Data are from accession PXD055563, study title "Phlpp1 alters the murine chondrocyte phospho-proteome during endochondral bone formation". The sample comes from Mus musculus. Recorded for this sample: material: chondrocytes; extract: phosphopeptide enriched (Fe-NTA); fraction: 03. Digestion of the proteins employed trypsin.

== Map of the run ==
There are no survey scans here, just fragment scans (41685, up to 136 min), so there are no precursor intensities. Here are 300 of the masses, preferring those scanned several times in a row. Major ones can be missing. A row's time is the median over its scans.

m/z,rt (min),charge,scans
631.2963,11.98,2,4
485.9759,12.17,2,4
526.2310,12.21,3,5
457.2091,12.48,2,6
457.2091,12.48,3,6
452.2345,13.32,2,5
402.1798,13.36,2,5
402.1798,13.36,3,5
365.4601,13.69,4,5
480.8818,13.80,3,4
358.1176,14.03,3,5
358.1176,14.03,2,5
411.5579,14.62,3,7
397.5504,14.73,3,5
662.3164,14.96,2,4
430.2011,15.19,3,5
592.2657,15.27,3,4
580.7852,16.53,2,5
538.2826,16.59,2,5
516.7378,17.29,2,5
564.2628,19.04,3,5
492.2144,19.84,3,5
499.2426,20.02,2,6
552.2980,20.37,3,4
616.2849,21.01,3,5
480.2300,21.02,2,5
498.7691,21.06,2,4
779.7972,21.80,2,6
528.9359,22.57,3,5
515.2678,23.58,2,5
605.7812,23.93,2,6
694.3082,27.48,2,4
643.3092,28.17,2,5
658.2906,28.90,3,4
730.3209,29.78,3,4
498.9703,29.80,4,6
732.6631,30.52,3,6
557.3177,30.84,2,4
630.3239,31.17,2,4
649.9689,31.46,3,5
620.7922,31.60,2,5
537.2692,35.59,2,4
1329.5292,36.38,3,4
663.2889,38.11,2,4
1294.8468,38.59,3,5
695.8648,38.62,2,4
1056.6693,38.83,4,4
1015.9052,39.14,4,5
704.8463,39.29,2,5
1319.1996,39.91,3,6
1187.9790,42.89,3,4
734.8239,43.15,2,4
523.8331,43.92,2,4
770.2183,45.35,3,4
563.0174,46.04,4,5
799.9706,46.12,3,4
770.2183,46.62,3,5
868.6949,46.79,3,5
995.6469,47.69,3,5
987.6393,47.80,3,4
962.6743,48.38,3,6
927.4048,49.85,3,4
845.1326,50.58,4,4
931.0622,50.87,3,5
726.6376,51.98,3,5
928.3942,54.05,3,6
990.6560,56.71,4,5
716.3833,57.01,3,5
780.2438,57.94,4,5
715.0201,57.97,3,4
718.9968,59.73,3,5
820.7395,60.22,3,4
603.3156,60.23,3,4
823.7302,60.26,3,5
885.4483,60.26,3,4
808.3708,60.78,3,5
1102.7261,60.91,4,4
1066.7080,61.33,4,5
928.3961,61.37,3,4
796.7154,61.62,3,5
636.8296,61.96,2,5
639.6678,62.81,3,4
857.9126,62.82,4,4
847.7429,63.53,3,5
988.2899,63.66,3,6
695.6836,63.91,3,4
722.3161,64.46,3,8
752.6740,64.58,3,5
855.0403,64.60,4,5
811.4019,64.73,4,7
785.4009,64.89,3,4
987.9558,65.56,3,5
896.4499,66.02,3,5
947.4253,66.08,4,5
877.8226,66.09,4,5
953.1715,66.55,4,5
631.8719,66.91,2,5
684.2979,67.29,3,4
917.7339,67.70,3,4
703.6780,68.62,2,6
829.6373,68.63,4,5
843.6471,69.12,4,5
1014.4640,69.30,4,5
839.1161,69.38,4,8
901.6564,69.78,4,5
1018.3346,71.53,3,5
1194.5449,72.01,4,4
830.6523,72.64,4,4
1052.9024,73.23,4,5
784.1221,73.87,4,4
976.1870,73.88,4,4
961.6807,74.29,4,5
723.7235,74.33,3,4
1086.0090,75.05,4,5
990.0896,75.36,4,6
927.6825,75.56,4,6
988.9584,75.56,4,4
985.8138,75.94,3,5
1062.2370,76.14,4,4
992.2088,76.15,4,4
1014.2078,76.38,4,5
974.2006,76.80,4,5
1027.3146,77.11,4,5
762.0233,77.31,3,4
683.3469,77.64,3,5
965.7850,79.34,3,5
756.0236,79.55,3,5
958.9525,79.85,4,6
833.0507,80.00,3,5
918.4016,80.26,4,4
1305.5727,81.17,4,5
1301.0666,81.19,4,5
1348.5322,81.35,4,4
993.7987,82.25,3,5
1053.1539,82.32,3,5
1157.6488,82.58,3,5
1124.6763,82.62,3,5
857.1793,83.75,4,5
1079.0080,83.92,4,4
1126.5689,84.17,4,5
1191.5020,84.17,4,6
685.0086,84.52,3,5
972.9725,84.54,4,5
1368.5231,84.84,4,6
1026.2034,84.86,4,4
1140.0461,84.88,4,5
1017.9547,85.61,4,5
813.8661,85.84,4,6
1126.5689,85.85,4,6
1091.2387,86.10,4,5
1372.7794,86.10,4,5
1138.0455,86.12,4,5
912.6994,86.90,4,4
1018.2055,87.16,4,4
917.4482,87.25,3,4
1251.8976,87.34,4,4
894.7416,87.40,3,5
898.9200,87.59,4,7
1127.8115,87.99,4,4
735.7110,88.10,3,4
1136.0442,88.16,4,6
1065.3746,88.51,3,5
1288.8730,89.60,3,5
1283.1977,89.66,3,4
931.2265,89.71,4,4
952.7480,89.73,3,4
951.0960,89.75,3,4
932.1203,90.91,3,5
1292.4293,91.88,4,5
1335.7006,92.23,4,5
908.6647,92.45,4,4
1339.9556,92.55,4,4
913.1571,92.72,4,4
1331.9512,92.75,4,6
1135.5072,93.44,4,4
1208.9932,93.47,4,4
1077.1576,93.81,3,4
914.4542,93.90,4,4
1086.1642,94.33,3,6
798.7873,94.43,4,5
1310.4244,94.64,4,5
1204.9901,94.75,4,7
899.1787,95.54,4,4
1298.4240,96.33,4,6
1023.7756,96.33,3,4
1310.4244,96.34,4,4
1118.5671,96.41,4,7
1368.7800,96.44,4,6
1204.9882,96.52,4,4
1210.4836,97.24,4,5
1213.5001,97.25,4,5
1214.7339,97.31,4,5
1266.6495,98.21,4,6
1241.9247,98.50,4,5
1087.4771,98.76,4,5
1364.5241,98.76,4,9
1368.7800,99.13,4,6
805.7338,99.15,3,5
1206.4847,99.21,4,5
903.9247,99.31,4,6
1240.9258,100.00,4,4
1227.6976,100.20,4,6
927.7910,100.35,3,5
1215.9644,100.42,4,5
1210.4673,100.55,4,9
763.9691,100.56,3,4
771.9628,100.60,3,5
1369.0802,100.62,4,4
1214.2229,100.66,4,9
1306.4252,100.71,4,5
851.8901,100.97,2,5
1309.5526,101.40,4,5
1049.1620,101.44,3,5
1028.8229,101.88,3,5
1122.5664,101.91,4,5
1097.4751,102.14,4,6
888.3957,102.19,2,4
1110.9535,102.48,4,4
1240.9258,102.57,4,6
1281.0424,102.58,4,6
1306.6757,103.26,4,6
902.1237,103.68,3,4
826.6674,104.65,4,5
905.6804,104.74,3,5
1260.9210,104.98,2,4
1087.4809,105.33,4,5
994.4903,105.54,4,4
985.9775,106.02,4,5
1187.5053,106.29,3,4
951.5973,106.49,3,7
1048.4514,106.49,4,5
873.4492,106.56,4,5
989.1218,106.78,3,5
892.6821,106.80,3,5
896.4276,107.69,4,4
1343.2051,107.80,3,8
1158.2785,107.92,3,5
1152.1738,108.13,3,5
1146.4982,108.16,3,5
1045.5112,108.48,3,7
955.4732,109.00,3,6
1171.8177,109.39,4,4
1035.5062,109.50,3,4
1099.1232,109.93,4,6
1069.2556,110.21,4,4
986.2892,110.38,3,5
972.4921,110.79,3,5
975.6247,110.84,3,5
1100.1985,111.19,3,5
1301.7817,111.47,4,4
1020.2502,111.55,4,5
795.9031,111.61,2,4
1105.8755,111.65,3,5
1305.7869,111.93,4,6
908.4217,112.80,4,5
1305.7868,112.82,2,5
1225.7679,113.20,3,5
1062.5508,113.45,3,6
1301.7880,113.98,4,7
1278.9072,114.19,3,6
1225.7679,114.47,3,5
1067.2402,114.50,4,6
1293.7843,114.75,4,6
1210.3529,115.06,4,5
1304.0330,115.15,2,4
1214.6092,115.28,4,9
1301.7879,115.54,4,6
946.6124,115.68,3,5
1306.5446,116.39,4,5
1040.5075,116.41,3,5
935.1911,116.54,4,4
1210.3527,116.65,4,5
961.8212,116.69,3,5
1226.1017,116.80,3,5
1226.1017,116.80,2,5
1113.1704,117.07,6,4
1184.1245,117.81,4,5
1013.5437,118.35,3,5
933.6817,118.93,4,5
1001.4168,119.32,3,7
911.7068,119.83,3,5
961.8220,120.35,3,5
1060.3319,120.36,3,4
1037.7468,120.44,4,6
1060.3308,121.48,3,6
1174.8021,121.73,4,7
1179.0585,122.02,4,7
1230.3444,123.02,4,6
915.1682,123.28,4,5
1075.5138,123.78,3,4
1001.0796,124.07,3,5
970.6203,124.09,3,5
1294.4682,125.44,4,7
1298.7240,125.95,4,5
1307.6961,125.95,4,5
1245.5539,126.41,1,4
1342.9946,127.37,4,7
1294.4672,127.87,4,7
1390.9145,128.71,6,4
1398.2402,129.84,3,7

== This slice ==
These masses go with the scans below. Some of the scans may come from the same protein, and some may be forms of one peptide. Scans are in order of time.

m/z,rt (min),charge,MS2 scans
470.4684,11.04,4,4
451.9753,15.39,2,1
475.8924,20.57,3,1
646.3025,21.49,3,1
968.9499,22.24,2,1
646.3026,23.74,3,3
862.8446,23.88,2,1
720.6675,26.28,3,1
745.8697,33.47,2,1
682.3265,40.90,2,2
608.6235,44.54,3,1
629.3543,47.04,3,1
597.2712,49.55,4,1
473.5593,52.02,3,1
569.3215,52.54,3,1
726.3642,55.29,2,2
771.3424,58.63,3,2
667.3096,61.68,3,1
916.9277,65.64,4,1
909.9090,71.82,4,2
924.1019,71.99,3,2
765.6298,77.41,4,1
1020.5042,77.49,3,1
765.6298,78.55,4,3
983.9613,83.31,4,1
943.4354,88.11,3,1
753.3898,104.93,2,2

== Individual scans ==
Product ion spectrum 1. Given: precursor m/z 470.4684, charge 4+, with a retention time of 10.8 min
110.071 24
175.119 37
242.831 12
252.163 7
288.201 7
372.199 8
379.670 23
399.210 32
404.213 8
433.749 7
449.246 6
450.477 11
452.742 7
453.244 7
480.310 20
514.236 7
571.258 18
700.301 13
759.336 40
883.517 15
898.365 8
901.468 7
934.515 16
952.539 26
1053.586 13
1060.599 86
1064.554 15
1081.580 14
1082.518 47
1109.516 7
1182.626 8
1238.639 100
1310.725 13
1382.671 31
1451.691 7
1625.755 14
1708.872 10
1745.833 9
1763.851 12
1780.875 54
Peak annotations: 175.119: y(1) +R, 399.210: y(3) +SH, 514.236: y(4) +D, 571.258: y(5) +G, 700.301: y(6) +E, 252.163: b(3)^3 +[TMTpro]-RRH, 883.517: b(4) +E, 898.365: y(8)-H3PO4, 433.749: b(4)-NH3^2, 952.539: b(5)-H3PO4, 1081.580: b(6)-H3PO4, 1382.671: b(9)-H3PO4, 110.071: Imm-H
Interpretation: [TMTpro]-RRHES[Phospho]EEGDSHR
Est. probability: 99%
Protein: Pre-mRNA 3'-end-processing factor FIP1 (Fip1l1, Q9D824)

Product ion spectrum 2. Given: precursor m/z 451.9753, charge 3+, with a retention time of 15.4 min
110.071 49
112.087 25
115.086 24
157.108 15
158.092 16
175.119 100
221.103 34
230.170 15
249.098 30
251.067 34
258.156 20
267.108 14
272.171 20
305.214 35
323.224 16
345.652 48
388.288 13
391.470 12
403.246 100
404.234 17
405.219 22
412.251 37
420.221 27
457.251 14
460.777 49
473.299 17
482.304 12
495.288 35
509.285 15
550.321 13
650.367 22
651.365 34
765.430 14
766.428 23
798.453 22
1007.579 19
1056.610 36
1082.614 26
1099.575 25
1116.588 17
Peak annotations: no ion series assigned
Interpretation: not identified

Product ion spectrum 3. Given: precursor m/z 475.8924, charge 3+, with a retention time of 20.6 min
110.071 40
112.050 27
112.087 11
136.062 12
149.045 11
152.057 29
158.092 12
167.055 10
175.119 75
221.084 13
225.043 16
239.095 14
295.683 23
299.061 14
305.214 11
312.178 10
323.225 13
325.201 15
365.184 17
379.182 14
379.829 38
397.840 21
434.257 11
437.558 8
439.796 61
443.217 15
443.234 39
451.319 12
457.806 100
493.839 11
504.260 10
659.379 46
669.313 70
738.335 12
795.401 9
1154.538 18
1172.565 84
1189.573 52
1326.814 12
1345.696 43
Peak annotations: 175.119: y(1) +R, 312.178: y(2) +H, 443.217: y(3) +M, 669.313: y(5) +PE, 434.257: b(1) +[TMTpro]-E, 295.683: b(2)^2 +R, 379.182: b(3)^2 +S[Phospho], 158.092: y(1)-NH3, 738.335: y(6)-H3PO4, 659.379: b(3)-H3PO4, 443.234: parent-H3PO4^3, 110.071: Imm-H, 112.087: Imm-R-NH3, 305.214: cleaved tag
Interpretation: [TMTpro]-ERS[Phospho]PEMHR
Est. probability: 99%
Protein: Transmembrane and coiled-coil domains protein 2 (Tmcc2, Q80W04)

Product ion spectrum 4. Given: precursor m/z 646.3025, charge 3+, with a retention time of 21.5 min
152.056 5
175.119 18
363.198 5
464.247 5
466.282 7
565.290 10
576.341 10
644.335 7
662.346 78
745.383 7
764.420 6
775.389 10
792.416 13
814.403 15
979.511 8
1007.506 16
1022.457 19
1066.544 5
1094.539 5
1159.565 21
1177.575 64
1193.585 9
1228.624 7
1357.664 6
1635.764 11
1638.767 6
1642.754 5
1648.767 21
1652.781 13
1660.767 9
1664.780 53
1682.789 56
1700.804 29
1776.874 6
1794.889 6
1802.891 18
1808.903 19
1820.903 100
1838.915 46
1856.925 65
Peak annotations: 175.119: y(1) +R, 363.198: y(3) +ST, 464.247: y(4) +T, 565.290: y(5) +T, 662.346: y(6) +P, 576.341: b(2) +[TMTpro]-RD, 792.416: b(4) +SE, 1007.506: b(7) +AGS, 1094.539: b(8) +S, 644.335: y(6)-H2O, 745.383: y(7)-H3PO4, 775.389: b(4)-NH3, 1177.575: b(9)-H3PO4, 764.420: a(4), 979.511: a(7), 1066.544: a(8)
Interpretation: [TMTpro]-RDSEAGSST[Phospho]PTTSTR
Est. probability: 98%
Protein: SWI/SNF-related matrix-associated actin-dependent regulator of chromatin subfamily A member 4 (Smarca4, Q3TKT4)

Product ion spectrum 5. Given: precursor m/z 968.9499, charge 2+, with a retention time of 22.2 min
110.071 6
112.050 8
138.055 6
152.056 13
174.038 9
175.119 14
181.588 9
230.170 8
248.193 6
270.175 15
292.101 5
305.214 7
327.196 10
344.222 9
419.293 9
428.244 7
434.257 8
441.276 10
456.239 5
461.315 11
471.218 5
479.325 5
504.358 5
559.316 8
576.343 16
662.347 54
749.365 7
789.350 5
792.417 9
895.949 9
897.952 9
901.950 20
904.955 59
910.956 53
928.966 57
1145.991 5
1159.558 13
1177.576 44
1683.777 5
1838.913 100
Same neutral mass as scan 4, at another charge. The peaks in common include that scan's b(2), b(4), y(1) and y(6).
Peak annotations: 175.119: y(1) +R, 662.347: y(6), 461.315: b(1) +[TMTpro]-R, 576.343: b(2) +D, 792.417: b(4) +SE, 559.316: b(2)-NH3, 1177.576: b(9)-H3PO4, 305.214: cleaved tag
Interpretation: [TMTpro]-RDSEAGSST[Phospho]PTTSTR
Est. probability: 75%
Next best: [TMTpro]-RDSEAGS[Phospho]STPTTSTR (confidence 10%); [TMTpro]-RDSEAGSS[Phospho]TPTTSTR (confidence 5%)
These differ only in where the modification sits.
Protein: SWI/SNF-related matrix-associated actin-dependent regulator of chromatin subfamily A member 4 (Smarca4, Q3TKT4)

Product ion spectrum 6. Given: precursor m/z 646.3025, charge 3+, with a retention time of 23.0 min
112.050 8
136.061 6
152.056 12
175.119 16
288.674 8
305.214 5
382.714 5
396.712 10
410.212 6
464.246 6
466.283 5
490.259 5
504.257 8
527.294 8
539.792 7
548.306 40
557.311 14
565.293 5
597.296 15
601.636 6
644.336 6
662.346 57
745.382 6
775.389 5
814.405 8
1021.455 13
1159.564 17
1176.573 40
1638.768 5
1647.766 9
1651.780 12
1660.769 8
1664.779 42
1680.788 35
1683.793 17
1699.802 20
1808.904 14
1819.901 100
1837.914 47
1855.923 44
The same precursor as scan 4, but 2 min later. Recurring here: scan 4's y(1), y(4), y(5) and y(6).
Peak annotations: 175.119: y(1) +R, 464.246: y(4) +TST, 565.293: y(5) +T, 662.346: y(6) +P, 288.674: b(2)^2 +[TMTpro]-RD, 396.712: b(4)^2 +SE, 504.257: b(7)^2 +AGS, 644.336: y(6)-H2O, 745.382: y(7)-H3PO4, 775.389: b(4)-NH3, 305.214: cleaved tag
Interpretation: [TMTpro]-RDSEAGSST[Phospho]PTTSTR
Est. probability: 85%
Next best: [TMTpro]-RDSEAGSS[Phospho]TPTTSTR (confidence 10%)
These differ only in where the modification sits.
Protein: SWI/SNF-related matrix-associated actin-dependent regulator of chromatin subfamily A member 4 (Smarca4, Q3TKT4)

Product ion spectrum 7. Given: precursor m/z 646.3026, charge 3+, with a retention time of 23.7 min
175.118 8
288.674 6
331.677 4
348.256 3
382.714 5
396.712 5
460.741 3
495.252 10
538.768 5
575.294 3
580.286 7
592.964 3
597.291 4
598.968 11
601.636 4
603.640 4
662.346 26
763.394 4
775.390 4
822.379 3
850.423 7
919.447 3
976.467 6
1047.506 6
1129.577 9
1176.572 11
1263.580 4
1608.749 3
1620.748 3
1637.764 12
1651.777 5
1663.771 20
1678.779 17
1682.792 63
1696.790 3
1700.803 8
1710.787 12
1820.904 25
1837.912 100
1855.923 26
The same precursor as scan 6. A modification may sit on another residue here, which would move the fragments between the two sites. The peaks in common include that scan's b(2)^2, b(4)^2, y(1) and y(6).
Peak annotations: 175.118: y(1) +R, 662.346: y(6), 331.677: y(6)^2, 763.394: y(7) +T, 850.423: y(8) +S, 288.674: b(2)^2 +[TMTpro]-RD, 396.712: b(4)^2 +SE, 460.741: b(6)^2 +AG, 919.447: y(9)-H3PO4, 976.467: y(10)-H3PO4, 1047.506: y(11)-H3PO4, 1263.580: y(13)-H3PO4, 775.390: b(4)-NH3, 495.252: b(7)-H3PO4^2, 538.768: b(8)-H3PO4^2
Interpretation: [TMTpro]-RDSEAGS[Phospho]STPTTSTR
Est. probability: 99%
Protein: SWI/SNF-related matrix-associated actin-dependent regulator of chromatin subfamily A member 4 (Smarca4, Q3TKT4)

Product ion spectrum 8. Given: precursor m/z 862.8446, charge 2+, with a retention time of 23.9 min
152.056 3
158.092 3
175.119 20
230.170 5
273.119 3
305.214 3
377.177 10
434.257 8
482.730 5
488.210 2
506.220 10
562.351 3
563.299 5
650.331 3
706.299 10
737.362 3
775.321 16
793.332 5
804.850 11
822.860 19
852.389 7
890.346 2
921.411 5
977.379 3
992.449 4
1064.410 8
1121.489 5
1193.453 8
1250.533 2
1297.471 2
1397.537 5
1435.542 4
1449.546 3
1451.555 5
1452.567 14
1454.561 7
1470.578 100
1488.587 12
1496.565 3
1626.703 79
Peak annotations: 175.119: y(1) +R, 377.177: y(3) +SD, 506.220: y(4) +E, 706.299: y(6) +AE, 434.257: b(1) +[TMTpro]-E, 563.299: b(2) +E, 650.331: b(3) +S, 737.362: b(4) +S, 852.389: b(5) +D, 1435.542: b(10), 158.092: y(1)-NH3, 273.119: y(2)-NH3, 488.210: y(4)-H2O, 775.321: y(7)-H3PO4, 890.346: y(8)-H3PO4, 977.379: y(9)-H3PO4, 1064.410: y(10)-H3PO4, 1193.453: y(11)-H3PO4, 921.411: b(6)-H3PO4, 992.449: b(7)-H3PO4, 1121.489: b(8)-H3PO4, 1250.533: b(9)-H3PO4, 305.214: cleaved tag
Interpretation: [TMTpro]-EESSDS[Phospho]AEESDR
Est. probability: 99%
Protein: Zinc finger CCHC domain-containing protein 14 (Zcchc14, Q8VIG0)

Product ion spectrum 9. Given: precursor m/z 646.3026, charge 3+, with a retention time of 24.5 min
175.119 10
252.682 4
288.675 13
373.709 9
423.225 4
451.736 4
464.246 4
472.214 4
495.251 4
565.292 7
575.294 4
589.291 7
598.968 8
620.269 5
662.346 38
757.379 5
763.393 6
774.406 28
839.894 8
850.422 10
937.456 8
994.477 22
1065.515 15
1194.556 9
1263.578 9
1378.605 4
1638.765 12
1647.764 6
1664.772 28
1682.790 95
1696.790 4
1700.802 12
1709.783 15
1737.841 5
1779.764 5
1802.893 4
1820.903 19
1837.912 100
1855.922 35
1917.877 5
Same precursor as scan 7. A modification may sit on another residue here, which would move the fragments between the two sites. Recurring here: that scan's b(2)^2, y(1), y(6), y(7) and y(8).
Peak annotations: 175.119: y(1) +R, 464.246: y(4) +TST, 565.292: y(5) +T, 662.346: y(6) +P, 763.393: y(7) +T, 850.422: y(8) +S, 937.456: y(9) +S, 994.477: y(10) +G, 1065.515: y(11) +A, 1194.556: y(12) +E, 288.675: b(2)^2 +[TMTpro]-RD, 472.214: b(5)^2 +S[Phospho]EA, 1263.578: y(13)-H3PO4, 1378.605: y(14)-H3PO4, 774.406: b(4)-H3PO4, 423.225: b(5)-H3PO4^2, 451.736: b(6)-H3PO4^2, 495.251: b(7)-H3PO4^2, 589.291: b(9)-H3PO4^2
Interpretation: [TMTpro]-RDS[Phospho]EAGSSTPTTSTR
Est. probability: 99%
Protein: SWI/SNF-related matrix-associated actin-dependent regulator of chromatin subfamily A member 4 (Smarca4, Q3TKT4)

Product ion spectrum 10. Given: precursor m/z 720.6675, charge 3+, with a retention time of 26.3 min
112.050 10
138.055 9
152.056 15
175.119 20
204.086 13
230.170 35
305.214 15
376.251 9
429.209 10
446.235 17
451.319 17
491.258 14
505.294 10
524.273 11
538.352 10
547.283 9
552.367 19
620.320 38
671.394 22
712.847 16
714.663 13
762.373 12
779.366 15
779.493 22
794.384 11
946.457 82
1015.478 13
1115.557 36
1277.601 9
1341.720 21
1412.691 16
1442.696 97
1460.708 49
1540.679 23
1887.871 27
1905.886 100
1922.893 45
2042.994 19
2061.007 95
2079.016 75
Peak annotations: 175.119: y(1) +R, 446.235: y(4) +PSS, 547.283: y(5) +T, 762.373: y(7) +SQ, 946.457: y(9) +PS, 1540.679: y(14), 376.251: b(1) +[TMTpro]-A, 505.294: b(2) +E, 620.320: b(3) +N[Deamidated], 429.209: y(4)-NH3, 1015.478: y(10)-H2O, 1442.696: y(14)-H3PO4, 779.366: y(15)-H3PO4^2, 714.663: parent-H2O^3, 305.214: cleaved tag
Interpretation: [TMTpro]-AEN[Deamidated]S[Phospho]SPRSPSSQTPSSR
Est. probability: 85%
Next best: something else (confidence 15%)
Protein: Denticleless protein homolog (Dtl, Q3TLR7)

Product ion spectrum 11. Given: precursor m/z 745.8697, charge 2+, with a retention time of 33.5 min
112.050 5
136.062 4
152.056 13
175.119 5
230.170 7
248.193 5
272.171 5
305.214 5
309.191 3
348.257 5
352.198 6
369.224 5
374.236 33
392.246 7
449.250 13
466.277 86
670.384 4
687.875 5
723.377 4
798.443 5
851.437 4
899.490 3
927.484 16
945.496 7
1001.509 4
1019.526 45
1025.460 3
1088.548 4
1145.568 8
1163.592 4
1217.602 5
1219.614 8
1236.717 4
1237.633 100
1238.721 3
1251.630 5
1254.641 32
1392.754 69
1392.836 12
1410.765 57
Peak annotations: 175.119: y(1) +R, 272.171: y(2) +P, 369.224: y(3) +P, 466.277: y(4) +P, 723.377: y(6) +QE, 851.437: y(7) +Q, 1019.526: y(9) +PA, 1025.460: b(6), 352.198: y(3)-NH3, 449.250: y(4)-NH3, 1001.509: y(9)-H2O, 670.384: b(4)-H3PO4, 798.443: b(5)-H3PO4, 927.484: b(6)-H3PO4, 305.214: cleaved tag
Interpretation: [TMTpro]-S[Phospho]PAQQEPPPR
Est. probability: 99%
Protein: AF4/FMR2 family, member 1 (Aff1, E9Q921)

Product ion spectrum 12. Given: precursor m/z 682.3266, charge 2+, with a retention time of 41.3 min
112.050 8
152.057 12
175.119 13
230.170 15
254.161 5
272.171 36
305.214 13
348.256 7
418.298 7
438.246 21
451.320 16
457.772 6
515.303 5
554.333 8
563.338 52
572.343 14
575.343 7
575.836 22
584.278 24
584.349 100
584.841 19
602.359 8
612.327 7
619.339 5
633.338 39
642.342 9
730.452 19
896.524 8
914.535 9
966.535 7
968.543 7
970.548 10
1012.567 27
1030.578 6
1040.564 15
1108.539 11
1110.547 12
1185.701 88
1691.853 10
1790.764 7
Peak annotations: 175.119: y(1) +R, 272.171: y(2) +P, 418.298: b(1) +[TMTpro]-L, 254.161: y(2)-H2O, 438.246: y(4)-H3PO4, 730.452: b(4)-H3PO4, 633.338: parent-H3PO4^2, 305.214: cleaved tag
Interpretation: [TMTpro]-LSRS[Phospho]PS[Phospho]PR
Est. probability: 70%
Next best: [TMTpro]-LS[Phospho]RSPS[Phospho]PR (confidence 10%); something else (confidence 20%)
These differ only in where the modification sits.
Protein: Serine and arginine-rich splicing factor 11 (Srsf11, E9Q6E5), if the peptide is right

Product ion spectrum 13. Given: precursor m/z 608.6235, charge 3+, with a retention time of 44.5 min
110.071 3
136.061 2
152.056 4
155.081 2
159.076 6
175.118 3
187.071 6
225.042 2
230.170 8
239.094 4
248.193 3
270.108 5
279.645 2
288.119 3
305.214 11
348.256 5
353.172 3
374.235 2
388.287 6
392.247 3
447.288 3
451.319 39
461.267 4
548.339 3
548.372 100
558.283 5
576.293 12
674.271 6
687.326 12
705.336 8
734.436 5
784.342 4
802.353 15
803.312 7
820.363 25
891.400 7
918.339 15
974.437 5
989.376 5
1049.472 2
Peak annotations: 451.319: y(1) +K[TMTpro], 548.372: y(2) +P, 734.436: y(4) +GE, 392.247: b(1) +[TMTpro]-S, 674.271: b(3) +S[Phospho]D, 803.312: b(4) +E, 918.339: b(5) +D, 989.376: b(6) +A, 461.267: b(2)-H3PO4, 576.293: b(3)-H3PO4, 705.336: b(4)-H3PO4, 820.363: b(5)-H3PO4, 891.400: b(6)-H3PO4, 1049.472: b(8)-H3PO4, 159.076: int TG, 187.071: int DA, 270.108: int DAT-H2O, 288.119: int DAT, 305.214: cleaved tag
Interpretation: [TMTpro]-SS[Phospho]DEDATGEPK[TMTpro]
Est. probability: 90%
Next best: [TMTpro]-S[Phospho]SDEDATGEPK[TMTpro] (confidence 10%)
These differ only in where the modification sits.
Protein: DNA-directed RNA polymerase III subunit RPC3 (Polr3c, Q9D483)

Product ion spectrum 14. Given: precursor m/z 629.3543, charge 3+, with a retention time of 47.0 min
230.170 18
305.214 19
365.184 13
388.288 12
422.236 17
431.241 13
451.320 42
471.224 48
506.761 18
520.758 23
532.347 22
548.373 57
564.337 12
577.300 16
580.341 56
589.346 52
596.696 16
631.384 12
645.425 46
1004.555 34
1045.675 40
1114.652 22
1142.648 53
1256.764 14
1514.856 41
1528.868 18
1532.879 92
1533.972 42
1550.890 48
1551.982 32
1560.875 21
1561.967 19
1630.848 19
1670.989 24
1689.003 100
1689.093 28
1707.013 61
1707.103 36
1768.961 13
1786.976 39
Peak annotations: 451.320: y(1) +K[TMTpro], 548.373: y(2) +P, 645.425: y(3) +P, 596.696: parent-H3PO4^3, 305.214: cleaved tag
Interpretation: [TMTpro]-RS[Phospho]K[TMTpro]T[Phospho]PPK[TMTpro]
Est. probability: 90%
Protein: Serine and arginine-rich splicing factor 11 (Srsf11, E9Q6E5)

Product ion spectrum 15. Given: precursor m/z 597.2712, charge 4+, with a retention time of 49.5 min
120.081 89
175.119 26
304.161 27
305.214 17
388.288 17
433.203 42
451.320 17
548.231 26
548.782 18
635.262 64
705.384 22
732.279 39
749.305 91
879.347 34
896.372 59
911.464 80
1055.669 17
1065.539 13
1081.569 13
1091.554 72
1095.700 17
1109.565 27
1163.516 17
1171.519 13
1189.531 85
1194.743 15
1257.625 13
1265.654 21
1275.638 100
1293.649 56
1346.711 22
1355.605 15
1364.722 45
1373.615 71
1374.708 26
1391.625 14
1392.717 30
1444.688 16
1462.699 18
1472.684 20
Peak annotations: 175.119: y(1) +R, 304.161: y(2) +E, 433.203: y(3) +E, 548.231: y(4) +D, 635.262: y(5) +S, 749.305: y(6) +N, 896.372: y(7) +F, 705.384: b(3) +[TMTpro]-ERD, 1391.625: b(9), 732.279: y(6)-NH3, 879.347: y(7)-NH3, 911.464: b(5)-H3PO4, 1109.565: b(7)-H3PO4, 1189.531: b(7)-H2O, 1293.649: b(9)-H3PO4, 1373.615: b(9)-H2O, 1392.717: b(10)-H3PO4, 1472.684: b(10)-H2O, 120.081: Imm-F, 305.214: cleaved tag
Interpretation: [TMTpro]-ERDHS[Phospho]PTPSVFNSDEER
Est. probability: 90%
Next best: [TMTpro]-ERDHSPT[Phospho]PSVFNSDEER (confidence 5%)
These differ only in where the modification sits.
Protein: Pre-mRNA 3'-end-processing factor FIP1 (Fip1l1, Q9D824)

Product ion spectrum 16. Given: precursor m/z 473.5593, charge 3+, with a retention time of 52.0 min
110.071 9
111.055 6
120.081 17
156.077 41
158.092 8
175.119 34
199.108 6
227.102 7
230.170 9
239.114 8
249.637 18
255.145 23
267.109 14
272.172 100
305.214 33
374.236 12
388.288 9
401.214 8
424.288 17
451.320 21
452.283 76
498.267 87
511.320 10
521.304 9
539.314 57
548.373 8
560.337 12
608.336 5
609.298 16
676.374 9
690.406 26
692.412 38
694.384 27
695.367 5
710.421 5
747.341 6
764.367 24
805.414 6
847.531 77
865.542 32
Peak annotations: 175.119: y(1) +R, 272.172: y(2) +P, 401.214: y(3) +E, 498.267: y(4) +P, 249.637: y(4)^2, 452.283: b(1) +[TMTpro]-F, 539.314: b(2) +S, 158.092: y(1)-NH3, 255.145: y(2)-NH3, 609.298: y(5)-NH3, 521.304: b(2)-H2O, 608.336: b(3)-H2O, 695.367: b(4)-H3PO4, 424.288: a(1), 511.320: a(2), 199.108: int PE-CO, 227.102: int PE, 120.081: Imm-F, 305.214: cleaved tag
Interpretation: [TMTpro]-FSSS[Phospho]QPEPR
Est. probability: 55%
Next best: [TMTpro]-FSS[Phospho]SQPEPR (confidence 40%)
These differ only in where the modification sits.
Protein: Serine/threonine-protein kinase Chk1 (Chek1, O35280)

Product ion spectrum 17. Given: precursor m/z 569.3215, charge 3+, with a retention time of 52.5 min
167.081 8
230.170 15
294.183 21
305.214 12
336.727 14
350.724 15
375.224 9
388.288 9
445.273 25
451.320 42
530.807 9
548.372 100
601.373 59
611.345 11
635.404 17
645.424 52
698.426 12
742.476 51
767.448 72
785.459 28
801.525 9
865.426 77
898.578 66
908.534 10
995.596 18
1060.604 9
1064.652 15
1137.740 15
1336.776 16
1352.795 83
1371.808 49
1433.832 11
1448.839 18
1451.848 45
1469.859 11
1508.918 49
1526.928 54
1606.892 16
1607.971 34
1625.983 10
Peak annotations: 451.320: y(1) +K[TMTpro], 548.372: y(2) +P, 635.404: y(3) +S, 908.534: y(6) +SSV, 294.183: b(3)-H3PO4^2, 350.724: b(4)-H3PO4^2, 1060.604: b(8)-H3PO4, 530.807: b(8)-H3PO4^2, 305.214: cleaved tag
Interpretation: [TMTpro]-RGS[Phospho]ISSVSPK[TMTpro]
Est. probability: 99%
Protein: Denticleless protein homolog (Dtl, Q3TLR7)

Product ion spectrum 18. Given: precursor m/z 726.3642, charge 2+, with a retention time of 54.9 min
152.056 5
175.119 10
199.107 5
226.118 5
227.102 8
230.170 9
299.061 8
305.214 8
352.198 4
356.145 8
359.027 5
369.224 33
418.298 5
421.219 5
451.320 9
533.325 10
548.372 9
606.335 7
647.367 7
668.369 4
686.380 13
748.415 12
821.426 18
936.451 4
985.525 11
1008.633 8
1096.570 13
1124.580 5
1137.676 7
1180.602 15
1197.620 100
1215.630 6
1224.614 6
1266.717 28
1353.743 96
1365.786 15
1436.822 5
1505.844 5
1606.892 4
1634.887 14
Peak annotations: 175.119: y(1) +R, 369.224: y(3) +PP, 418.298: b(1) +[TMTpro]-L, 533.325: b(2) +D, 647.367: b(3) +N, 748.415: b(4) +T, 352.198: y(3)-NH3, 606.335: y(6)-H3PO4, 821.426: y(8)-H3PO4, 936.451: y(9)-H3PO4, 985.525: b(7)-H3PO4, 305.214: cleaved tag
Interpretation: [TMTpro]-LDNTPAS[Phospho]PPR
Est. probability: 99%
Protein: Transforming acidic coiled-coil-containing protein 2 (Tacc2, Q9JJG0)

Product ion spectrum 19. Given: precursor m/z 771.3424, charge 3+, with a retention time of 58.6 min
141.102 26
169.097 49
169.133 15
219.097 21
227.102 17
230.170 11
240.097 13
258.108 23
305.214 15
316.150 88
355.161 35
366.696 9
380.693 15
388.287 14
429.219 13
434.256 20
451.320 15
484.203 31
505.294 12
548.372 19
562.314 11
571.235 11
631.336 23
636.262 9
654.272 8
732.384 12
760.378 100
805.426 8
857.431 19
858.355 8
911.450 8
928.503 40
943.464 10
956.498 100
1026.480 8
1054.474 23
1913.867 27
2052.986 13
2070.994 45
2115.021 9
Peak annotations: 219.097: y(2) +AE, 316.150: y(3) +P, 434.256: b(1) +[TMTpro]-E, 505.294: b(2) +A, 562.314: b(3) +G, 858.355: b(5) +S[Phospho]E, 1054.474: b(7) +PV, 631.336: b(4)-H3PO4, 760.378: b(5)-H3PO4, 857.431: b(6)-H3PO4, 956.498: b(7)-H3PO4, 1026.480: a(7), 141.102: int AP-CO, 169.097: int AP, 227.102: int EP, 240.097: int EQ-H2O, 258.108: int EQ, 355.161: int PEQ, 484.203: int PEQE, 571.235: int PEQES, 305.214: cleaved tag
Interpretation: [TMTpro]-EAGS[Phospho]EPVPEQESTEAAPAE
Est. probability: 99%
Protein: Pre-mRNA 3'-end-processing factor FIP1 (Fip1l1, Q9D824)

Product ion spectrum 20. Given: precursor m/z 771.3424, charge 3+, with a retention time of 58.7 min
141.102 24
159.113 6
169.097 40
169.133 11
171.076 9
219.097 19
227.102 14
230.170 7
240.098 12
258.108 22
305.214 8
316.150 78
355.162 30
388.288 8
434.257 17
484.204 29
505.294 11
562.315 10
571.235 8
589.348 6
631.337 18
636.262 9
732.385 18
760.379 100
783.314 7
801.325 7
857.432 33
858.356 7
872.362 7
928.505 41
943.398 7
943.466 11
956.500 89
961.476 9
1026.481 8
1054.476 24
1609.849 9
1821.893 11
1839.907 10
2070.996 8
The same precursor as scan 19 and at about the same time. Shared peaks include scan 19's b(1), b(2), b(3), b(5), b(7), y(2) and y(3).
Peak annotations: 219.097: y(2) +AE, 316.150: y(3) +P, 434.257: b(1) +[TMTpro]-E, 505.294: b(2) +A, 562.315: b(3) +G, 858.356: b(5) +S[Phospho]E, 1054.476: b(7) +PV, 631.337: b(4)-H3PO4, 760.379: b(5)-H3PO4, 857.432: b(6)-H3PO4, 956.500: b(7)-H3PO4, 1026.481: a(7), 141.102: int AP-CO, 169.097: int AP, 227.102: int EP, 240.098: int EQ-H2O, 258.108: int EQ, 355.162: int PEQ, 484.204: int PEQE, 571.235: int PEQES, 305.214: cleaved tag
Interpretation: [TMTpro]-EAGS[Phospho]EPVPEQESTEAAPAE
Est. probability: 99%
Protein: Pre-mRNA 3'-end-processing factor FIP1 (Fip1l1, Q9D824)

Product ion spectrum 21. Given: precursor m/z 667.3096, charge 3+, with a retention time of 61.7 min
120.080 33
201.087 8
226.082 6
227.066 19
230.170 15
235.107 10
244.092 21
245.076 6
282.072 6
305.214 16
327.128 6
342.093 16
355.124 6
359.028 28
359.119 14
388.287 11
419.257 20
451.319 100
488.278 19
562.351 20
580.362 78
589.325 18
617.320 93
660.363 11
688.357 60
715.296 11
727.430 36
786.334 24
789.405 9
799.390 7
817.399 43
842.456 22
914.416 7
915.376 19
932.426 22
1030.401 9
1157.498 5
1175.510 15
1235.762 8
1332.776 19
Peak annotations: 451.319: y(1) +K[TMTpro], 580.362: y(2) +E, 727.430: y(3) +F, 842.456: y(4) +D, 419.257: b(1) +[TMTpro]-N, 715.296: b(3) +S[Phospho]E, 786.334: b(4) +A, 915.376: b(5) +E, 1030.401: b(6) +D, 562.351: y(2)-H2O, 488.278: b(2)-H3PO4, 617.320: b(3)-H3PO4, 688.357: b(4)-H3PO4, 817.399: b(5)-H3PO4, 932.426: b(6)-H3PO4, 1175.510: b(8)-H3PO4, 201.087: int EA, 227.066: int ED-H2O, 244.092: int DQ, 245.076: int ED, 359.119: int DQD, 120.080: Imm-F, 305.214: cleaved tag
Interpretation: [TMTpro]-NS[Phospho]EAEDQDFEK[TMTpro]
Est. probability: 99%
Protein: Elongin-A (Eloa, Q8CB77)

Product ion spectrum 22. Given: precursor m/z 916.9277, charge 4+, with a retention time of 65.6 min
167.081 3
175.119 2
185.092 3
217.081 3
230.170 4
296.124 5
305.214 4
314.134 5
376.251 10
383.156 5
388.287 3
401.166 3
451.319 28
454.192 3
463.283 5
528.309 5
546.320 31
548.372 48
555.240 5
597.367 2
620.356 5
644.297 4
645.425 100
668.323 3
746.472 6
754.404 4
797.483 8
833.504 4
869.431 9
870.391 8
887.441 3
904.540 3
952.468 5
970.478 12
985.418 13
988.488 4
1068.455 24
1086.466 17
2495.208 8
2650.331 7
Peak annotations: 451.319: y(1) +K[TMTpro], 548.372: y(2) +P, 645.425: y(3) +P, 746.472: y(4) +T, 833.504: y(5) +S, 904.540: y(6) +A, 376.251: b(1) +[TMTpro]-A, 463.283: b(2) +S, 644.297: b(3) +T[Phospho], 870.391: b(5) +PE, 985.418: b(6) +D, 1086.466: b(7) +T, 546.320: b(3)-H3PO4, 887.441: b(6)-H3PO4, 988.488: b(7)-H3PO4, 1068.455: b(7)-H2O, 167.081: int PS-H2O, 185.092: int PS, 217.081: int DT, 296.124: int DTP-H2O, 314.134: int DTP, 401.166: int DTPS, 305.214: cleaved tag
Interpretation: [TMTpro]-AST[Phospho]PEDTPSESATLSTNQEDEGEASTPPK[TMTpro]
Est. probability: 90%
Protein: Zinc finger protein 629 (Znf629, Q6A085)

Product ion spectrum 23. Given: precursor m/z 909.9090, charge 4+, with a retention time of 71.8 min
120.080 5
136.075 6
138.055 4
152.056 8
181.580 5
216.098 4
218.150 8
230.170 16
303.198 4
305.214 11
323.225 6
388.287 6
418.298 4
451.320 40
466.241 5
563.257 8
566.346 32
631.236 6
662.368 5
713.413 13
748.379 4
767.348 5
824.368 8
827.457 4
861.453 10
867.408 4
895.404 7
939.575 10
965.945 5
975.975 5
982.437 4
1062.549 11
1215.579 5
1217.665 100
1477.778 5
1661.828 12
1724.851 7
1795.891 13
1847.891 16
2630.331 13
Peak annotations: 451.320: y(1) +K[TMTpro], 566.346: y(2) +D, 713.413: y(3) +F, 827.457: y(4) +N, 1215.579: y(8), 939.575: b(3) +[TMTpro]-SK[TMTpro]D, 1217.665: b(5) +YD, 1477.778: b(7) +PY, 1661.828: b(9)-H3PO4, 1847.891: b(11)-H3PO4, 216.098: int SQ, 120.080: Imm-F, 136.075: Imm-Y, 305.214: cleaved tag
Interpretation: [TMTpro]-SK[TMTpro]DYDPYS[Phospho]DGETC[Carbamidomethyl]SQGSEDNFDK[TMTpro]
Est. probability: 65%
Next best: [TMTpro]-SK[TMTpro]DYDPYSDGETC[Carbamidomethyl]S[Phospho]QGSEDNFDK[TMTpro] (confidence 15%); [TMTpro]-SK[TMTpro]DYDPYSDGET[Phospho]C[Carbamidomethyl]SQGSEDNFDK[TMTpro] (confidence 5%)
These differ only in where the modification sits.
Protein: Zinc finger CCCH domain-containing protein 8 (Zc3h8, Q9JJ48)

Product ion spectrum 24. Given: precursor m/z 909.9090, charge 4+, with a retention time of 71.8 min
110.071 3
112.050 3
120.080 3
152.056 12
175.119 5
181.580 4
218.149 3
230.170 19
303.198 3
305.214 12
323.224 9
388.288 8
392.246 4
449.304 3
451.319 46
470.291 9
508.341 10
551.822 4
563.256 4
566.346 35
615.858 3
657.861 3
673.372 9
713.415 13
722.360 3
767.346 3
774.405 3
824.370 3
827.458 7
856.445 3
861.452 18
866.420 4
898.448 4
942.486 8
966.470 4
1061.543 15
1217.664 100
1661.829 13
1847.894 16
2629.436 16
Peak annotations: 451.319: y(1) +K[TMTpro], 566.346: y(2) +D, 713.415: y(3) +F, 827.458: y(4) +N, 942.486: y(5) +D, 392.246: b(1) +[TMTpro]-S, 470.291: b(3)^2 +K[TMTpro]D, 551.822: b(4)^2 +Y, 1217.664: b(5) +D, 657.861: b(6)^2 +P, 1661.829: b(9)-H3PO4, 1847.894: b(11)-H3PO4, 120.080: Imm-F, 305.214: cleaved tag
Interpretation: [TMTpro]-SK[TMTpro]DYDPYS[Phospho]DGETC[Carbamidomethyl]SQGSEDNFDK[TMTpro]
Est. probability: 70%
Next best: [TMTpro]-SK[TMTpro]DYDPYSDGETC[Carbamidomethyl]S[Phospho]QGSEDNFDK[TMTpro] (confidence 10%); [TMTpro]-SK[TMTpro]DYDPYSDGETC[Carbamidomethyl]SQGS[Phospho]EDNFDK[TMTpro] (confidence 10%)
These differ only in where the modification sits.
Protein: Zinc finger CCCH domain-containing protein 8 (Zc3h8, Q9JJ48)

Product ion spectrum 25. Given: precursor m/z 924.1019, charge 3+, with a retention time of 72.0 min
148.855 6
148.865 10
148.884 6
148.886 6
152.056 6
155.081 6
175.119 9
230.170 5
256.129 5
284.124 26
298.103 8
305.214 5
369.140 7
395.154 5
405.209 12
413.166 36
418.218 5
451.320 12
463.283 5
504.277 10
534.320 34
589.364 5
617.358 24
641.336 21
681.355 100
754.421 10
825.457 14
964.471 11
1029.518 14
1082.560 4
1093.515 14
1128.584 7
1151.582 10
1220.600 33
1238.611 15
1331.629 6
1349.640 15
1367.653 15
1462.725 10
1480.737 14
Peak annotations: 175.119: y(1) +R, 405.209: y(3) +TE, 504.277: y(4) +V, 641.336: y(5) +H, 754.421: y(6) +L, 825.457: y(7) +A, 1082.560: y(9) +QE, 463.283: b(2) +[TMTpro]-GT, 534.320: b(3) +A, 681.355: b(4) +M[Oxidation], 964.471: b(7) +PGE, 1093.515: b(8) +E, 1151.582: y(10)-H3PO4, 1238.611: y(11)-H3PO4, 1367.653: y(12)-H3PO4, 1480.737: y(13)-H3PO4, 617.358: b(4)-CH4SO, 1029.518: b(8)-CH4SO, 1128.584: b(9)-CH4SO, 155.081: int PG, 284.124: int PGE, 413.166: int PGEE, 305.214: cleaved tag
Interpretation: [TMTpro]-GTAM[Oxidation]PGEEVLESS[Phospho]QEALHVTER
Est. probability: 90%
Next best: [TMTpro]-GTAM[Oxidation]PGEEVLES[Phospho]SQEALHVTER (confidence 10%)
These differ only in where the modification sits.
Protein: Gremlin-1 (Grem1, O70326)

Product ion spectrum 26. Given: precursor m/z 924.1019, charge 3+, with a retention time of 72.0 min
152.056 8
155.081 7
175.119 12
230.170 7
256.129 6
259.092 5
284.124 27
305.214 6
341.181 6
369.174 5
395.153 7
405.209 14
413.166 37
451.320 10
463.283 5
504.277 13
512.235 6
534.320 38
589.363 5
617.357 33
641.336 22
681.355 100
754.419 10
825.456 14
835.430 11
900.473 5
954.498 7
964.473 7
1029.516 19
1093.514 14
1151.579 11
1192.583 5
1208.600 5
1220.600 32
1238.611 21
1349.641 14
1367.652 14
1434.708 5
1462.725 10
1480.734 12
Same precursor as scan 25 and at about the same time. Shared peaks include scan 25's b(7), b(8), y(1), y(3), y(4), y(5), y(6) and y(7).
Peak annotations: 175.119: y(1) +R, 405.209: y(3) +TE, 504.277: y(4) +V, 641.336: y(5) +H, 754.419: y(6) +L, 825.456: y(7) +A, 954.498: y(8) +E, 463.283: b(2) +[TMTpro]-GT, 534.320: b(3) +A, 681.355: b(4) +M[Oxidation], 835.430: b(6) +PG, 964.473: b(7) +E, 1093.514: b(8) +E, 1192.583: b(9) +V, 1434.708: b(11) +LE, 1151.579: y(10)-H3PO4, 1238.611: y(11)-H3PO4, 1367.652: y(12)-H3PO4, 1480.734: y(13)-H3PO4, 617.357: b(4)-CH4SO, 900.473: b(7)-CH4SO, 1029.516: b(8)-CH4SO, 155.081: int PG, 259.092: int EE, 284.124: int PGE, 413.166: int PGEE, 512.235: int PGEEV, 305.214: cleaved tag
Interpretation: [TMTpro]-GTAM[Oxidation]PGEEVLESS[Phospho]QEALHVTER
Est. probability: 85%
Next best: [TMTpro]-GTAM[Oxidation]PGEEVLES[Phospho]SQEALHVTER (confidence 10%)
These differ only in where the modification sits.
Protein: Gremlin-1 (Grem1, O70326)

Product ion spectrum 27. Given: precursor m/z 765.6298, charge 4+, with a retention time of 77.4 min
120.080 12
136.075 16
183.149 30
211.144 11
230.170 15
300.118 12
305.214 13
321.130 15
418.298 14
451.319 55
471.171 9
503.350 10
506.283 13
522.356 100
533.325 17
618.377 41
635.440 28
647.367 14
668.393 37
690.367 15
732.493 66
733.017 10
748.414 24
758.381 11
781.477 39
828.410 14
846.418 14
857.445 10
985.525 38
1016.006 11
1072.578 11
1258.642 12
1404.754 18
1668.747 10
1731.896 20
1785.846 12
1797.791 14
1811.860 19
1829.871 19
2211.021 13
Compared with scan 18, this peptide measures about 1607.78 Da heavier. Shared peaks include scan 18's b(1), b(2), b(3) and b(4).
Peak annotations: 451.319: y(1) +K[TMTpro], 522.356: y(2) +A, 635.440: y(3) +I, 732.493: y(4) +P, 418.298: b(1) +[TMTpro]-L, 533.325: b(2) +D, 647.367: b(3) +N, 748.414: b(4) +T, 985.525: b(7)-H3PO4, 1829.871: b(14)-H3PO4, 183.149: int PI-CO, 211.144: int PI, 300.118: int PSD, 305.214: cleaved tag
Interpretation: [TMTpro]-LDNTPAS[Phospho]PPRS[Phospho]PTEPSDTPIAK[TMTpro]
Est. probability: 60%
Next best: [TMTpro]-LDNTPAS[Phospho]PPRSPT[Phospho]EPSDTPIAK[TMTpro] (confidence 10%); [TMTpro]-LDNTPAS[Phospho]PPRSPTEPSDT[Phospho]PIAK[TMTpro] (confidence 5%); something else (confidence 25%)
These differ only in where the modification sits.
Protein: Transforming acidic coiled-coil-containing protein 2 (Tacc2, Q9JJG0), if the peptide is right

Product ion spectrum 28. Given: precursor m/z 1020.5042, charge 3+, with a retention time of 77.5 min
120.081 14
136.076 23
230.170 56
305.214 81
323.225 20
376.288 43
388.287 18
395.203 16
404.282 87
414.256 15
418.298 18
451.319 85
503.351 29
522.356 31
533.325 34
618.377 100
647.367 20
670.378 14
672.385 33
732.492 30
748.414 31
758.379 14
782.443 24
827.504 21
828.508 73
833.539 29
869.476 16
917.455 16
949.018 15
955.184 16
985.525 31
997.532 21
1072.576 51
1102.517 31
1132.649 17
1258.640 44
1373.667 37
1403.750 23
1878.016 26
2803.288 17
Against scan 18, the neutral mass is about 1607.78 Da heavier. Shared peaks include that scan's b(1), b(2), b(3) and b(4).
Peak annotations: 451.319: y(1) +K[TMTpro], 522.356: y(2) +A, 732.492: y(4) +PI, 833.539: y(5) +T, 1132.649: y(8) +PSD, 418.298: b(1) +[TMTpro]-L, 533.325: b(2) +D, 647.367: b(3) +N, 748.414: b(4) +T, 985.525: b(7)-H3PO4, 305.214: cleaved tag
Interpretation: [TMTpro]-LDNTPAS[Phospho]PPRS[Phospho]PTEPSDTPIAK[TMTpro]
Est. probability: 75%
Next best: [TMTpro]-LDNTPAS[Phospho]PPRSPT[Phospho]EPSDTPIAK[TMTpro] (confidence 10%); something else (confidence 15%)
These differ only in where the modification sits.
Protein: Transforming acidic coiled-coil-containing protein 2 (Tacc2, Q9JJG0)

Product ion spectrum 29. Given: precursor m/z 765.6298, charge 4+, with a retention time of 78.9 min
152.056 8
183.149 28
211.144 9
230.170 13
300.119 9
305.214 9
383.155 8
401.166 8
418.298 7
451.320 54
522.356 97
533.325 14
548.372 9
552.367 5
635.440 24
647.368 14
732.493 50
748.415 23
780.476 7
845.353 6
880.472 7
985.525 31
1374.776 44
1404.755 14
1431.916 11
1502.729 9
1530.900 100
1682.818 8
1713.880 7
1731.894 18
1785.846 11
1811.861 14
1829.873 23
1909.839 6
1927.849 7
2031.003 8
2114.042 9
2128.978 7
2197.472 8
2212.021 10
Against scan 18, this peptide measures about 1607.78 Da heavier. Shared peaks include that scan's b(1), b(2), b(3) and b(4).
Peak annotations: 451.320: y(1) +K[TMTpro], 522.356: y(2) +A, 635.440: y(3) +I, 732.493: y(4) +P, 418.298: b(1) +[TMTpro]-L, 533.325: b(2) +D, 647.368: b(3) +N, 748.415: b(4) +T, 1927.849: b(14), 985.525: b(7)-H3PO4, 1502.729: b(11)-H3PO4, 1829.873: b(14)-H3PO4, 1909.839: b(14)-H2O, 2128.978: b(17)-H3PO4, 183.149: int PI-CO, 211.144: int PI, 300.119: int PSD, 401.166: int PSDT, 305.214: cleaved tag
Interpretation: [TMTpro]-LDNTPAS[Phospho]PPRS[Phospho]PTEPSDTPIAK[TMTpro]
Est. probability: 95%
Protein: Transforming acidic coiled-coil-containing protein 2 (Tacc2, Q9JJG0)

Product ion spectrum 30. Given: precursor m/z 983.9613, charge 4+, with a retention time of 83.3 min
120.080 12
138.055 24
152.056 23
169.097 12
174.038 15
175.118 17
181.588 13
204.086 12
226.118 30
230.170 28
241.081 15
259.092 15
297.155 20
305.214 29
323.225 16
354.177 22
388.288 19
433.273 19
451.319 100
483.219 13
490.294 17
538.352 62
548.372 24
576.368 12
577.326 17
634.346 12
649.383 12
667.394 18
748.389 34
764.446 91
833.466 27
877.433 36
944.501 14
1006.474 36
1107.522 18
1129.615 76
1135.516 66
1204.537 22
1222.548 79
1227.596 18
Peak annotations: 451.319: y(1) +K[TMTpro], 538.352: y(2) +S, 667.394: y(3) +E, 764.446: y(4) +P, 1227.596: y(8), 433.273: b(2) +[TMTpro]-GA, 490.294: b(3) +G, 577.326: b(4) +S, 634.346: b(5) +G, 748.389: b(6) +N, 877.433: b(7) +E, 1006.474: b(8) +E, 1135.516: b(9) +E, 1222.548: b(10) +S, 649.383: y(3)-H2O, 833.466: y(5)-H3PO4, 1129.615: y(8)-H3PO4, 1204.537: b(10)-H2O, 1107.522: a(9), 169.097: int PA, 226.118: int PQ, 241.081: int EE-H2O, 259.092: int EE, 297.155: int PAQ, 354.177: int PQQ, 483.219: int PQQE, 305.214: cleaved tag
Interpretation: [TMTpro]-GAGSGNEEESPQQESSGEEIILGDPAQS[Phospho]PESK[TMTpro] via the M+1 peak
Est. probability: 90%
Protein: Zinc finger protein 629 (Znf629, Q6A085)

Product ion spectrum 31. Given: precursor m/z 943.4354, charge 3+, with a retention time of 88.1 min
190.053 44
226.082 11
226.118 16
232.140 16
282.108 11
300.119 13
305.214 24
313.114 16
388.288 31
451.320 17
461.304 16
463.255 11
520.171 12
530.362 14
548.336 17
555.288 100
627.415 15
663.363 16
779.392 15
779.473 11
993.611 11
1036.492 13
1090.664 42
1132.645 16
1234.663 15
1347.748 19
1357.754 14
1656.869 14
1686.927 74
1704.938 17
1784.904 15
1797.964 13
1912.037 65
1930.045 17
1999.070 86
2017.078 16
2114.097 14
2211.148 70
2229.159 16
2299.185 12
Peak annotations: 232.140: y(2) +GR, 555.288: y(5) +PPE, 1784.904: y(17), 190.053: b(1) +[Acetyl]-M[Oxidation], 520.171: b(4) +ENS, 1234.663: y(13)-H3PO4, 1347.748: y(14)-H3PO4, 1686.927: y(17)-H3PO4, 1912.037: y(19)-H3PO4, 1999.070: y(20)-H3PO4, 2114.097: y(21)-H3PO4, 2211.148: y(22)-H3PO4, 226.118: int PQ, 282.108: int SPD-H2O, 300.119: int SPD
Interpretation: [Acetyl]-M[Oxidation]ENSPDSPQPLELGVAAGRVS[Phospho]PPEGR
Est. probability: 90%
Protein: Ubiquitin carboxyl-terminal hydrolase MINDY-2 (Mindy2, Q6PDI6)

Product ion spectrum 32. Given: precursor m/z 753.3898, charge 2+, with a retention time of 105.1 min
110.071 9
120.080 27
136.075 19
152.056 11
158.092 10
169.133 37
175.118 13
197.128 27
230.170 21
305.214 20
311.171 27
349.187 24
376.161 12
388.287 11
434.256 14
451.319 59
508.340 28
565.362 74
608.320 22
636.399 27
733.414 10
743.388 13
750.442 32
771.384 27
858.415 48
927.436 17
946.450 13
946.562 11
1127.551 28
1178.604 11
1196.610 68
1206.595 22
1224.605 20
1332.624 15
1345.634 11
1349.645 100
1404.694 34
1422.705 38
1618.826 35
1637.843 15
Peak annotations: no ion series assigned
Interpretation: unknown

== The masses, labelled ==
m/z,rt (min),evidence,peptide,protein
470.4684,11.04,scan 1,[TMTpro]-RRHES[Phospho]EEGDSHR,Fip1l1
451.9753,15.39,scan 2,unlabelled,-
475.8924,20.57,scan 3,[TMTpro]-ERS[Phospho]PEMHR,Tmcc2
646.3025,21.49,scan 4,[TMTpro]-RDSEAGSST[Phospho]PTTSTR,Smarca4
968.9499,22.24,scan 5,[TMTpro]-RDSEAGSST[Phospho]PTTSTR (site uncertain),Smarca4
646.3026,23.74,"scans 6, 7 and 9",[TMTpro]-RDS[Phospho]EAGSSTPTTSTR,Smarca4
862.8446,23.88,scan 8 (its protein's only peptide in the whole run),[TMTpro]-EESSDS[Phospho]AEESDR,Zcchc14 (rests on one peptide)
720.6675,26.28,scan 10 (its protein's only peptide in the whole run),[TMTpro]-AEN[Deamidated]S[Phospho]SPRSPSSQTPSSR,Dtl (rests on one peptide)
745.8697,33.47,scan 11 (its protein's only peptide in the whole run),[TMTpro]-S[Phospho]PAQQEPPPR,Aff1 (rests on one peptide)
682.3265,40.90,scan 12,[TMTpro]-LSRS[Phospho]PS[Phospho]PR (uncertain),"Srsf11, if the peptide is right"
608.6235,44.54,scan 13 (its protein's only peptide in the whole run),[TMTpro]-SS[Phospho]DEDATGEPK[TMTpro] (site uncertain),Polr3c (rests on one peptide)
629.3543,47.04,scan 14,[TMTpro]-RS[Phospho]K[TMTpro]T[Phospho]PPK[TMTpro],Srsf11
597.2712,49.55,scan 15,[TMTpro]-ERDHS[Phospho]PTPSVFNSDEER (site uncertain),Fip1l1
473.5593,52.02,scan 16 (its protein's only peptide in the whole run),[TMTpro]-FSSS[Phospho]QPEPR (site uncertain),Chek1 (rests on one peptide)
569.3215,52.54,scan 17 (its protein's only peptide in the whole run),[TMTpro]-RGS[Phospho]ISSVSPK[TMTpro],Dtl (rests on one peptide)
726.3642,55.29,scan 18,[TMTpro]-LDNTPAS[Phospho]PPR,Tacc2
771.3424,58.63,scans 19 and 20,[TMTpro]-EAGS[Phospho]EPVPEQESTEAAPAE,Fip1l1
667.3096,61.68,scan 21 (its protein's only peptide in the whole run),[TMTpro]-NS[Phospho]EAEDQDFEK[TMTpro],Eloa (rests on one peptide)
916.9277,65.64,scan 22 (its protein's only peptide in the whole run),[TMTpro]-AST[Phospho]PEDTPSESATLSTNQEDEGEASTPPK[TMTpro],Znf629 (rests on one peptide)
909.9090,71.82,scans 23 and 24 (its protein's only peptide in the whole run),[TMTpro]-SK[TMTpro]DYDPYS[Phospho]DGETC[Carbamidomethyl]SQGSEDNFDK[TMTpro] (site uncertain),Zc3h8 (rests on one peptide)
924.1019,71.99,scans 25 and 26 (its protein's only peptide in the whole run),[TMTpro]-GTAM[Oxidation]PGEEVLESS[Phospho]QEALHVTER (site uncertain),Grem1 (rests on one peptide)
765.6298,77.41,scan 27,[TMTpro]-LDNTPAS[Phospho]PPRS[Phospho]PTEPSDTPIAK[TMTpro] (uncertain),"Tacc2, if the peptide is right"
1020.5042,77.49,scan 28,[TMTpro]-LDNTPAS[Phospho]PPRS[Phospho]PTEPSDTPIAK[TMTpro] (site uncertain),Tacc2
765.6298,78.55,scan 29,[TMTpro]-LDNTPAS[Phospho]PPRS[Phospho]PTEPSDTPIAK[TMTpro],Tacc2
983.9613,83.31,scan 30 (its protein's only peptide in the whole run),[TMTpro]-GAGSGNEEESPQQESSGEEIILGDPAQS[Phospho]PESK[TMTpro] via the M+1 peak,Znf629 (rests on one peptide)
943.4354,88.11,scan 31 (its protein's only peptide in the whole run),[Acetyl]-M[Oxidation]ENSPDSPQPLELGVAAGRVS[Phospho]PPEGR,Mindy2 (rests on one peptide)
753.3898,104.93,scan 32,unlabelled,-

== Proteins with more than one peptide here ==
- Scans 1, 15, 19 and 20: 3 peptides of Pre-mRNA 3'-end-processing factor FIP1 (Fip1l1, Q9D824). These scans cover residues 475-491, 537-548 and 563-581 of its 581 residues.
- Scans 10 and 17: 2 peptides of Denticleless protein homolog (Dtl, Q3TLR7). These scans cover residues 482-491 and 671-687 of its 729 residues.
- Scans 18, 28 and 29: 2 peptides of Transforming acidic coiled-coil-containing protein 2 (Tacc2, Q9JJG0). These scans cover residues 504-525 of its 1149 residues. Scan 27 may belong here too.
- Scans 22 and 30: 2 peptides of Zinc finger protein 629 (Znf629, Q6A085). These scans cover residues 25-56 and 793-821 of its 867 residues.